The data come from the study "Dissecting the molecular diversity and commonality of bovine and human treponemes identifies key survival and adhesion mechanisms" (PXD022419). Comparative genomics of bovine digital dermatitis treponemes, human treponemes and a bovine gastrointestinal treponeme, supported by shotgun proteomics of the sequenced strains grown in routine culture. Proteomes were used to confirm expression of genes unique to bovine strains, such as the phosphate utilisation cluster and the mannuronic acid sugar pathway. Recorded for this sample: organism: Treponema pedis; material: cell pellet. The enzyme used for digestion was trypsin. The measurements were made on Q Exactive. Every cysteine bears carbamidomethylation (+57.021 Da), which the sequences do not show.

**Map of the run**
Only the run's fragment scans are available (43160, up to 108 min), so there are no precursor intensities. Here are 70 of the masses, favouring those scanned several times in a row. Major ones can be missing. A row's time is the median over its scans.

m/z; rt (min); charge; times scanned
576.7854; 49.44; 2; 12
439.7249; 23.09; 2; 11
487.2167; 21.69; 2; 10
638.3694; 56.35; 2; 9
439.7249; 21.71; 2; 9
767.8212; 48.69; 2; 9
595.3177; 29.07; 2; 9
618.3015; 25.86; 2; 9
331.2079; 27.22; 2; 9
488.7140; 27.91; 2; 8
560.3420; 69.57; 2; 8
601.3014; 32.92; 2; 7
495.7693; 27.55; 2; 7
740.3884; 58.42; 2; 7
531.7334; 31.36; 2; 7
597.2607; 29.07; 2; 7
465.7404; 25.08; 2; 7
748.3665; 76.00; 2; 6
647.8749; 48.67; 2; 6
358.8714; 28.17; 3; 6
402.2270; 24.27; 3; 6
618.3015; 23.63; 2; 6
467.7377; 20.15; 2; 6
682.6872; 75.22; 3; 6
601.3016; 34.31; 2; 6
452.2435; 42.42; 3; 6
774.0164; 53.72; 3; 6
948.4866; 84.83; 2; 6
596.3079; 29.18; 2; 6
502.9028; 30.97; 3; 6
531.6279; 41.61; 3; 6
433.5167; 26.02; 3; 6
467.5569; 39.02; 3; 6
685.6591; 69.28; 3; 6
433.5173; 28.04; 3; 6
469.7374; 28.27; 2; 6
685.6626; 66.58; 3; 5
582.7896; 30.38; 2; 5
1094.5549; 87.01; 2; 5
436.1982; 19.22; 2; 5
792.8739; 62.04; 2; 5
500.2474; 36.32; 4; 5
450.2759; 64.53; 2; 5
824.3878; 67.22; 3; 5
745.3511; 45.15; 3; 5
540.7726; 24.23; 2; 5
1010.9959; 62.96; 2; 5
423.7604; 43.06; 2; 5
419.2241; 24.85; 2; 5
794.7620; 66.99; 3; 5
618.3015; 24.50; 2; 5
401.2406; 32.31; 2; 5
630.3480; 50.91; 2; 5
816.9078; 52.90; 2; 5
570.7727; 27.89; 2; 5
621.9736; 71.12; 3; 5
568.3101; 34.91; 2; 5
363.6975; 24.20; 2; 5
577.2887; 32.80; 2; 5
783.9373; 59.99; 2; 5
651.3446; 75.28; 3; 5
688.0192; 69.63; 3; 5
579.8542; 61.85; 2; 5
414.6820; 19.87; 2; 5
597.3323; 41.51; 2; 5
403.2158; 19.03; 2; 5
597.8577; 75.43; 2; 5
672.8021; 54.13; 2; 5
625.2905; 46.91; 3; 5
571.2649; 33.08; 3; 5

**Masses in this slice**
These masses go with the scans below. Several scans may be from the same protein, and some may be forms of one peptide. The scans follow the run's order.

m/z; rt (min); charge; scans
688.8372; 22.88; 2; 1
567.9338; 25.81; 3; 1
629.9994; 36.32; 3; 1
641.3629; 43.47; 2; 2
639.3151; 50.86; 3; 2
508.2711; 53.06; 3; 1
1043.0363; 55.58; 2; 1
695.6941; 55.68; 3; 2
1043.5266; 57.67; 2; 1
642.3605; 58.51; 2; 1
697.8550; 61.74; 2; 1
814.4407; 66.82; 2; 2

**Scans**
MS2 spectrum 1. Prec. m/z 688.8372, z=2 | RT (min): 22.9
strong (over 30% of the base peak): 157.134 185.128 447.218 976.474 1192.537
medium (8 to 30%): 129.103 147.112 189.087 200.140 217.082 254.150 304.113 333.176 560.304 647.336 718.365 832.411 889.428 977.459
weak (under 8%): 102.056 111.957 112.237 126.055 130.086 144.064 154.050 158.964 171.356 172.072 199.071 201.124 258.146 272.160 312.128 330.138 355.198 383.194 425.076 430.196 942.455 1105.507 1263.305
Leading candidate: ALSESGNASINGEK
Estimated probability: 99%
From: Uncharacterized protein (TPE_2797, S6A9B2, Treponema pedis)
Fragment matches:
* 102.056 = imm(E)
* 129.103 = y(1)-H2O
* 130.086 = y(1)-NH3
* 147.112 = y(1)
* 157.134 = a(2)
* 172.072 = int(GN)
* 185.128 = b(2)
* 189.087 = int(SE-CO)
* 199.071 = int(SE-H2O)
* 201.124 = int(LS)
* 217.082 = int(SE)
* 254.150 = b(3)-H2O
* 258.146 = y(2)-H2O
* 272.160 = b(3)
* 304.113 = int(SES)
* 330.138 = int(SGNA)
* 333.176 = y(3)
* 383.194 = b(4)-H2O
* 430.196 = y(4)-NH3
* 447.218 = y(4)
* 560.304 = y(5)
* 647.336 = y(6)
* 718.365 = y(7)
* 832.411 = y(8)
* 889.428 = y(9)
* 976.474 = y(10)
* 1105.507 = y(11)
* 1192.537 = y(12)

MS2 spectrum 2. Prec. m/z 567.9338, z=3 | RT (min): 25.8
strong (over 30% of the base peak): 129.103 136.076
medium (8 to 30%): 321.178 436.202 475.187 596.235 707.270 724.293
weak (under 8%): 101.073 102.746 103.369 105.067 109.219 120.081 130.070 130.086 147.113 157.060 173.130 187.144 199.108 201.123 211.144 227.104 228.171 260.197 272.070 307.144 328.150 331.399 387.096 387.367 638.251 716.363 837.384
Leading candidate: VKPETM[+15.9949]YIQCDSSK
Estimated probability: 99%
From: Uncharacterized protein (TPE_2797, S6A9B2, Treponema pedis)
Fragment matches:
* 101.073 = imm(Q)
* 129.103 = y(1)-H2O
* 130.086 = y(1)-NH3
* 136.076 = imm(Y)
* 147.113 = y(1)
* 211.144 = b(2)-NH3
* 228.171 = b(2)
* 321.178 = y(3)
* 328.150 = int(PET)
* 436.202 = y(4)
* 475.187 = int(PETM[+15.9949])
* 596.235 = y(5)
* 638.251 = int(PETM[+15.9949]Y)
* 707.270 = y(6)-NH3
* 724.293 = y(6)
* 837.384 = y(7)

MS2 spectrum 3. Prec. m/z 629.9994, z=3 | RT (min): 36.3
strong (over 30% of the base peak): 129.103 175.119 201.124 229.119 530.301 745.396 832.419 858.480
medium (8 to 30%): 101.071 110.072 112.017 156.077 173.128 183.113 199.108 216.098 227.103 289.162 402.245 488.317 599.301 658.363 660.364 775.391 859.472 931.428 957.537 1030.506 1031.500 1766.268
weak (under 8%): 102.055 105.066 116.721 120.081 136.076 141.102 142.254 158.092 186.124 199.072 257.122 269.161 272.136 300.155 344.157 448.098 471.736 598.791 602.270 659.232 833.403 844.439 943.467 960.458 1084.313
Leading candidate: LSAGKEESEVLSQQINR
Estimated probability: 99%
From: Glutamyl-tRNA(Gln) amidotransferase subunit C (gatC, S5ZU57, Treponema pedis)
Fragment matches:
* 101.071 = imm(Q)
* 102.055 = imm(E)
* 158.092 = y(1)-NH3
* 173.128 = a(2)
* 175.119 = y(1)
* 183.113 = b(2)-H2O
* 186.124 = int(GK)
* 201.124 = b(2)
* 216.098 = int(SQ)
* 257.122 = int(QQ)
* 272.136 = y(2)-NH3
* 289.162 = y(2)
* 344.157 = int(SQQ)
* 402.245 = y(3)
* 530.301 = y(4)
* 658.363 = y(5)
* 745.396 = y(6)
* 844.439 = y(15)++
* 858.480 = y(7)
* 1030.506 = b(10)
Probable co-eluting peptide: DIAQGDGDLTVR (2+, m/z 630.31): b(2) 229.119, b(3) 300.155, y(4) 488.317, y(6) 660.364, y(7) 775.391, y(8) 832.419

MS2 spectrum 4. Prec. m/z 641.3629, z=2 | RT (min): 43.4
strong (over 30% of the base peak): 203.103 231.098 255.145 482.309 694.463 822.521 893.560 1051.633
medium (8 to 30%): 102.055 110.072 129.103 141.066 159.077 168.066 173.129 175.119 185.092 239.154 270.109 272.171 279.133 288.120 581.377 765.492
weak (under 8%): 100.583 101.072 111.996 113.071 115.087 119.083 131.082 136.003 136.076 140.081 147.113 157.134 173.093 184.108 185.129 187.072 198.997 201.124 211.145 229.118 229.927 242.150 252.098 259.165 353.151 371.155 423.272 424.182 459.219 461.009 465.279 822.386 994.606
Leading candidate: TEGTAGALVPLPR
Estimated probability: 99%
From: Uncharacterized protein (TPE_2797, S6A9B2, Treponema pedis)
Fragment matches:
* 102.055 = imm(E)
* 131.082 = int(GT-CO)
* 141.066 = int(GT-H2O)
* 157.134 = int(AL-CO)
* 159.077 = int(GT)
* 173.093 = int(TA)
* 175.119 = y(1)
* 185.129 = int(AL)
* 187.072 = int(EG)
* 203.103 = a(2)
* 211.145 = int(PL)
* 231.098 = b(2)
* 242.150 = int(GAL)
* 255.145 = y(2)-NH3
* 270.109 = b(3)-H2O
* 272.171 = y(2)
* 288.120 = b(3)
* 371.155 = b(4)-H2O
* 465.279 = y(4)-NH3
* 482.309 = y(4)
* 581.377 = y(5)
* 694.463 = y(6)
* 765.492 = y(7)
* 822.521 = y(8)
* 893.560 = y(9)
* 994.606 = y(10)
* 1051.633 = y(11)

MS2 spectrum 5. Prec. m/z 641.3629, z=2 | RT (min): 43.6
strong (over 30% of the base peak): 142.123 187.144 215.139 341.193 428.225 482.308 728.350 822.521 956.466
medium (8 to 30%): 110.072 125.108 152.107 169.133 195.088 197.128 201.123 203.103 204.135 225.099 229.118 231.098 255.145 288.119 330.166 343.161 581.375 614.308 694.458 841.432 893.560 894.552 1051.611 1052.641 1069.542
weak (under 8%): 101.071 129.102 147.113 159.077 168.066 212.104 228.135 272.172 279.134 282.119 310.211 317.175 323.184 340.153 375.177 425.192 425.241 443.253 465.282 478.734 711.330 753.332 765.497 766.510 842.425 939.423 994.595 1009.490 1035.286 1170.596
The same precursor as scan 4 and at about the same time. Recurring here: scan 4's y(4), y(5), y(6), y(7), y(8), y(9), y(10) and y(11).
Leading candidate: TEGTAGALVPLPR
Estimated probability: 99%
From: Uncharacterized protein (TPE_2797, S6A9B2, Treponema pedis)
Fragment matches:
* 203.103 = a(2)
* 231.098 = b(2)
* 255.145 = y(2)-NH3
* 272.172 = y(2)
* 288.119 = b(3)
* 310.211 = int(LVP)
* 465.282 = y(4)-NH3
* 482.308 = y(4)
* 581.375 = y(5)
* 694.458 = y(6)
* 765.497 = y(7)
* 822.521 = y(8)
* 893.560 = y(9)
* 994.595 = y(10)
* 1051.611 = y(11)
Probable co-eluting peptide: LTIDLNWSHGK (2+, m/z 642.34): y(1) 147.113, y(2) 204.135, b(2) 215.139, y(3) 341.193, y(4) 428.225, y(5) 614.308, y(6) 728.350, y(7) 841.432, y(9) 1069.542, y(10) 1170.596

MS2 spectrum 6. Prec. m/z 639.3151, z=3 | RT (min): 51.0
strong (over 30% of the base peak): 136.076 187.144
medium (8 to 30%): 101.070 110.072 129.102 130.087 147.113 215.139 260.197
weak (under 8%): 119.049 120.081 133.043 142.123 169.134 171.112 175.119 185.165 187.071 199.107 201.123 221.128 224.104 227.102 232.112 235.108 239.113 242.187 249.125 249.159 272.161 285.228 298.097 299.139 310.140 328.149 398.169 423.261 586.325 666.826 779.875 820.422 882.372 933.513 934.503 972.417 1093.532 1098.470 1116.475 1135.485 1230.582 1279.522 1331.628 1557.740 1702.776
Leading candidate: TLGSPETHCLSFYYLK
Estimated probability: 99%
From: Uncharacterized protein (TPE_2797, S6A9B2, Treponema pedis)
Fragment matches:
* 110.072 = imm(H)
* 120.081 = imm(F)
* 129.102 = y(1)-H2O
* 130.087 = y(1)-NH3
* 133.043 = imm(C(cam))
* 136.076 = imm(Y)
* 147.113 = y(1)
* 171.112 = int(LG)
* 187.144 = a(2)
* 199.107 = int(PE-CO)
* 201.123 = int(LS)
* 215.139 = b(2)
* 227.102 = int(PE)
* 235.108 = int(SF)
* 239.113 = int(TH)
* 242.187 = y(2)-H2O
* 260.197 = y(2)
* 272.161 = b(3)
* 298.097 = int(HC)
* 310.140 = int(PET-H2O)
* 328.149 = int(PET)
* 398.169 = int(SFY)
* 423.261 = y(3)
* 586.325 = y(4)
* 820.422 = y(6)
* 933.513 = y(7)
* 1093.532 = y(8)
* 1230.582 = y(9)
* 1557.740 = y(12)

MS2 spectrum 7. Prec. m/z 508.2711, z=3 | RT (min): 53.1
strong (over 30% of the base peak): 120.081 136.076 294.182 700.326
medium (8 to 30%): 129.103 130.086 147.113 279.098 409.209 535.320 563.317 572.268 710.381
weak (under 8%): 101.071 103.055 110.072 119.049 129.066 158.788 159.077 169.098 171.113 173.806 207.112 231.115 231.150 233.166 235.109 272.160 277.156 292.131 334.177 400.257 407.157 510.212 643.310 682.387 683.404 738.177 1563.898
Leading candidate: KTGLYFIGAYDFK
Estimated probability: 99%
From: Uncharacterized protein (TPE_2797, S6A9B2, Treponema pedis)
Fragment matches:
* 101.071 = int(GA-CO)
* 120.081 = imm(F)
* 129.066 = int(GA)
* 129.103 = y(1)-H2O
* 130.086 = y(1)-NH3
* 136.076 = imm(Y)
* 147.113 = y(1)
* 159.077 = int(TG)
* 171.113 = int(GL)
* 207.112 = int(AY-CO)
* 235.109 = int(AY)
* 272.160 = int(TGL)
* 277.156 = y(2)-NH3
* 279.098 = int(YD)
* 292.131 = int(GAY)
* 294.182 = y(2)
* 334.177 = int(GLY)
* 400.257 = b(4)
* 407.157 = int(GAYD)
* 409.209 = y(3)
* 563.317 = b(5)
* 572.268 = y(4)
* 643.310 = y(5)
* 700.326 = y(6)
* 710.381 = b(6)

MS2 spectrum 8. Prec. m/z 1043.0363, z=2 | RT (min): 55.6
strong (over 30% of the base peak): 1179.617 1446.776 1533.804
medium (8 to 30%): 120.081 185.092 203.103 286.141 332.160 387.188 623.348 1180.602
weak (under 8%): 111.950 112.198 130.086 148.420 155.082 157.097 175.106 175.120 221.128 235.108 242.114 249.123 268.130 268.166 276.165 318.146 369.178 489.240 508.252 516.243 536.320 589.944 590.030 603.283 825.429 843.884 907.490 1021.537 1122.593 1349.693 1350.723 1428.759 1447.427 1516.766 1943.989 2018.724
Leading candidate: TTTTFSPGLGTNGNISFITR
Estimated probability: 99%
From: Uncharacterized protein (TPE_2797, S6A9B2, Treponema pedis)
Fragment matches:
* 120.081 = imm(F)
* 155.082 = int(PG)
* 175.106 = a(2)
* 175.120 = y(1)
* 185.092 = b(2)-H2O
* 203.103 = b(2)
* 221.128 = int(TF-CO)
* 235.108 = int(FS)
* 242.114 = int(SPG)
* 249.123 = int(TF)
* 268.166 = int(PGL)
* 276.165 = y(2)
* 286.141 = b(3)-H2O
* 332.160 = int(FSP)
* 387.188 = b(4)-H2O
* 536.320 = y(4)
* 623.348 = y(5)
* 907.490 = y(8)
* 1021.537 = y(9)
* 1122.593 = y(10)
* 1179.617 = y(11)
* 1349.693 = y(13)
* 1428.759 = y(14)-H2O
* 1446.776 = y(14)
* 1516.766 = y(15)-NH3
* 1533.804 = y(15)

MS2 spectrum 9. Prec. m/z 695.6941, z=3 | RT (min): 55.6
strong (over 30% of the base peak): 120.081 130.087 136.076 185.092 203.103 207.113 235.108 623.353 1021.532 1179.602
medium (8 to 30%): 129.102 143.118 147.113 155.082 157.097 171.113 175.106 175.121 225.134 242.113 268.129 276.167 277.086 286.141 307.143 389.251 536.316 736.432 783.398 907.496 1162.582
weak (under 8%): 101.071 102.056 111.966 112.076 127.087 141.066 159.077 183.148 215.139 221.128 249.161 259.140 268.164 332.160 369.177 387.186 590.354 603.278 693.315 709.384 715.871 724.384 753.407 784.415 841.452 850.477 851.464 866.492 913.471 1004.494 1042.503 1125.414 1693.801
Same neutral mass as scan 8, at another charge and at about the same time. Shared peaks include scan 8's b(2), y(1), y(2), y(4), y(5), y(8), y(9) and y(11).
Leading candidate: TTTTFSPGLGTNGNISFITR
Estimated probability: 99%
From: Uncharacterized protein (TPE_2797, S6A9B2, Treponema pedis)
Fragment matches:
* 120.081 = imm(F)
* 127.087 = int(PG-CO)
* 141.066 = int(GT-H2O)
* 143.118 = int(GL-CO)
* 155.082 = int(PG)
* 159.077 = int(GT)
* 171.113 = int(GL)
* 175.106 = a(2)
* 175.121 = y(1)
* 185.092 = b(2)-H2O
* 203.103 = b(2)
* 207.113 = int(FS-CO)
* 215.139 = int(IT)
* 235.108 = int(FS)
* 242.113 = int(SPG)
* 259.140 = y(2)-NH3
* 268.164 = int(PGL)
* 276.167 = y(2)
* 286.141 = b(3)-H2O
* 332.160 = int(FSP)
* 387.186 = b(4)-H2O
* 389.251 = y(3)
* 536.316 = y(4)
* 623.353 = y(5)
* 736.432 = y(6)
* 850.477 = y(7)
* 907.496 = y(8)
* 1021.532 = y(9)
* 1162.582 = y(11)-NH3
* 1179.602 = y(11)

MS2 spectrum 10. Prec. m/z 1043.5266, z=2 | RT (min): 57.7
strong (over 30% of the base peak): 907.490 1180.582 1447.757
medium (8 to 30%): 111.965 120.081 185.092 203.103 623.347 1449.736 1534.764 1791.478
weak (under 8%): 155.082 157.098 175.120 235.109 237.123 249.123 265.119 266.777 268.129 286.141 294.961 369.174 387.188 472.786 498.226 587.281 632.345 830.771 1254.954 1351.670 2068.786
Compared with scan 9, the neutral mass is about 0.98 Da heavier. The peaks in common include scan 9's b(2), y(1), y(5) and y(8). Moved by the same mass: that scan's y(11) to 1180.582.
Leading candidate: TTTTFSPGLGTN[+0.9840]GNISFITR
Estimated probability: 90%
From: Uncharacterized protein (TPE_2797, S6A9B2, Treponema pedis)
Fragment matches:
* 120.081 = imm(F)
* 155.082 = int(PG)
* 175.120 = y(1)
* 185.092 = b(2)-H2O
* 203.103 = b(2)
* 235.109 = int(FS)
* 249.123 = int(TF)
* 286.141 = b(3)-H2O
* 387.188 = b(4)-H2O
* 623.347 = y(5)
* 907.490 = y(8)
* 1180.582 = y(11)
* 1447.757 = y(14)
* 1534.764 = y(15)

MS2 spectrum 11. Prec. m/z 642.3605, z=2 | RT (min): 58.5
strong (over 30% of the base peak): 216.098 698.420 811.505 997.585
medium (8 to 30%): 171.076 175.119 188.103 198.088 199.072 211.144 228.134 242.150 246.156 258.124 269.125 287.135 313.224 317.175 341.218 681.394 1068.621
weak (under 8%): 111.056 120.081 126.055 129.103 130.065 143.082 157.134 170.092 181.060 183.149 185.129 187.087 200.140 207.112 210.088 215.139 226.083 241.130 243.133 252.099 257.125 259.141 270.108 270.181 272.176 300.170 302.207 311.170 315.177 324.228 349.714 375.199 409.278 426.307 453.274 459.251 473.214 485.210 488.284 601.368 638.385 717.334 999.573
Leading candidate: NTAWLPLIEAR
Estimated probability: 99%
From: Uncharacterized protein (TPE_2797, S6A9B2, Treponema pedis)
Fragment matches:
* 175.119 = y(1)
* 183.149 = int(LP-CO)
* 188.103 = a(2)
* 198.088 = b(2)-H2O
* 199.072 = b(2)-NH3
* 211.144 = int(LP)
* 215.139 = int(IE-CO)
* 216.098 = b(2)
* 243.133 = int(IE)
* 246.156 = y(2)
* 258.124 = int(AW)
* 259.141 = a(3)
* 269.125 = b(3)-H2O
* 270.108 = b(3)-NH3
* 272.176 = int(WL-CO)
* 287.135 = b(3)
* 300.170 = int(WL)
* 324.228 = int(LPL)
* 349.714 = y(6)++
* 375.199 = y(3)
* 453.274 = int(PLIE)
* 473.214 = b(4)
* 488.284 = y(4)
* 601.368 = y(5)
* 681.394 = y(6)-NH3
* 698.420 = y(6)
* 811.505 = y(7)
* 997.585 = y(8)
* 1068.621 = y(9)

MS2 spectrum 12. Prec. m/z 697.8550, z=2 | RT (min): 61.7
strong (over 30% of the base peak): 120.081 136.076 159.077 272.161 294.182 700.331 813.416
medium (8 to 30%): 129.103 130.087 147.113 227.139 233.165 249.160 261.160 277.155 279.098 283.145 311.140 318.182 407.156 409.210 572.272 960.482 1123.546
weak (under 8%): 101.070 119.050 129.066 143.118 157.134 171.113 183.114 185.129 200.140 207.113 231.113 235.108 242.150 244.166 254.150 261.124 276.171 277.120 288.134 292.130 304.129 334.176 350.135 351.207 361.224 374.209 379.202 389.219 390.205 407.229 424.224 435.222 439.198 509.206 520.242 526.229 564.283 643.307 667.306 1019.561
Relative to scan 7, the neutral mass is about 128.10 Da lighter. Recurring here: scan 7's y(1), y(2), y(3), y(4), y(5) and y(6). Moved by the same mass: that scan's b(4) to 272.161 (b(3) here), b(5) to 435.222 (b(4) here).
Leading candidate: TGLYFIGAYDFK
Estimated probability: 99%
From: Uncharacterized protein (TPE_2797, S6A9B2, Treponema pedis)
Fragment matches:
* 101.070 = int(GA-CO)
* 120.081 = imm(F)
* 129.066 = int(GA)
* 129.103 = y(1)-H2O
* 130.087 = y(1)-NH3
* 136.076 = imm(Y)
* 143.118 = int(GL-CO)
* 147.113 = y(1)
* 159.077 = b(2)
* 171.113 = int(GL)
* 207.113 = int(AY-CO)
* 233.165 = int(FI-CO)
* 235.108 = int(AY)
* 242.150 = int(IGA)
* 244.166 = a(3)
* 254.150 = b(3)-H2O
* 261.160 = int(FI)
* 272.161 = b(3)
* 276.171 = y(2)-H2O
* 277.155 = y(2)-NH3
* 279.098 = int(YD)
* 283.145 = int(YF-CO)
* 292.130 = int(GAY)
* 294.182 = y(2)
* 311.140 = int(YF)
* 318.182 = int(FIG)
* 334.176 = int(GLY)
* 350.135 = int(AYD)
* 389.219 = int(FIGA)
* 407.156 = int(GAYD)
* 407.229 = a(4)
* 409.210 = y(3)
* 424.224 = int(LYF)
* 435.222 = b(4)
* 564.283 = b(5)-H2O
* 572.272 = y(4)
* 643.307 = y(5)
* 700.331 = y(6)
* 813.416 = y(7)
* 960.482 = y(8)
* 1123.546 = y(9)

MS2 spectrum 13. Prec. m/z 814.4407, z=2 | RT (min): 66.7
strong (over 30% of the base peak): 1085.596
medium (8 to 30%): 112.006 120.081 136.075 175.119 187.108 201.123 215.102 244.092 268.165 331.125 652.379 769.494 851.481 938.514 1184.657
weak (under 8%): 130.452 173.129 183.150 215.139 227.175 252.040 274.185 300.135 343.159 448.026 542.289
Leading candidate: ISNEVFSSLLYLSR
Estimated probability: 90%
From: Glutamyl-tRNA(Gln) amidotransferase subunit C (gatC, S5ZU57, Treponema pedis)
Fragment matches:
* 120.081 = imm(F)
* 136.075 = imm(Y)
* 173.129 = a(2)
* 175.119 = y(1)
* 201.123 = b(2)
* 227.175 = int(LL)
* 244.092 = int(NE)
* 331.125 = int(SNE)
* 343.159 = int(NEV)
* 938.514 = y(8)
* 1085.596 = y(9)
* 1184.657 = y(10)

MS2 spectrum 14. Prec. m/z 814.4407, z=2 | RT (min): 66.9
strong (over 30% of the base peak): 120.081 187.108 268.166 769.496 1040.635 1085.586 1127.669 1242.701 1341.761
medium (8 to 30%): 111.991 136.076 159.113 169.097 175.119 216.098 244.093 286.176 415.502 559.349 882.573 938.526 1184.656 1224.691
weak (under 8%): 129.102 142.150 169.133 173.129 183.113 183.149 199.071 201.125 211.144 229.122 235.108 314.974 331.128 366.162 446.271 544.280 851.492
The same precursor as scan 13 and at about the same time. The peaks in common include that scan's b(2), y(1), y(8), y(9) and y(10).
Leading candidate: ISNEVFSSLLYLSR
Estimated probability: 90%
From: Glutamyl-tRNA(Gln) amidotransferase subunit C (gatC, S5ZU57, Treponema pedis)
Fragment matches:
* 120.081 = imm(F)
* 136.076 = imm(Y)
* 173.129 = a(2)
* 175.119 = y(1)
* 183.113 = b(2)-H2O
* 201.125 = b(2)
* 851.492 = y(7)
* 938.526 = y(8)
* 1085.586 = y(9)
* 1184.656 = y(10)

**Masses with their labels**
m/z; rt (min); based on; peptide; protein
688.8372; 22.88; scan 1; ALSESGNASINGEK; Uncharacterized protein (S6A9B2)
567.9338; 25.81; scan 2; VKPETM[+15.9949]YIQCDSSK; Uncharacterized protein (S6A9B2)
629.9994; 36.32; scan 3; LSAGKEESEVLSQQINR; gatC
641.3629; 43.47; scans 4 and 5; TEGTAGALVPLPR; Uncharacterized protein (S6A9B2)
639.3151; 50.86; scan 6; TLGSPETHCLSFYYLK; Uncharacterized protein (S6A9B2)
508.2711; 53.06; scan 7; KTGLYFIGAYDFK; Uncharacterized protein (S6A9B2)
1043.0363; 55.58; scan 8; TTTTFSPGLGTNGNISFITR; Uncharacterized protein (S6A9B2)
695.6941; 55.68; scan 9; TTTTFSPGLGTNGNISFITR; Uncharacterized protein (S6A9B2)
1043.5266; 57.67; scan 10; TTTTFSPGLGTN[+0.9840]GNISFITR; Uncharacterized protein (S6A9B2)
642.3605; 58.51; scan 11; NTAWLPLIEAR; Uncharacterized protein (S6A9B2)
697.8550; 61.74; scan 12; TGLYFIGAYDFK; Uncharacterized protein (S6A9B2)
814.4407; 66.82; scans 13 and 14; ISNEVFSSLLYLSR; gatC

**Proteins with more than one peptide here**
- Scans 1, 2, 4, 5, 6, 7, 8, 9, 10, 11 and 12: 8 peptides of Uncharacterized protein (TPE_2797, S6A9B2, Treponema pedis). These scans cover residues 20-33, 38-67, 107-152 and 172-182 of its 191 residues.
- Scans 3, 13 and 14: 2 peptides of Glutamyl-tRNA(Gln) amidotransferase subunit C (gatC, S5ZU57, Treponema pedis). These scans cover residues 8-38 of its 103 residues.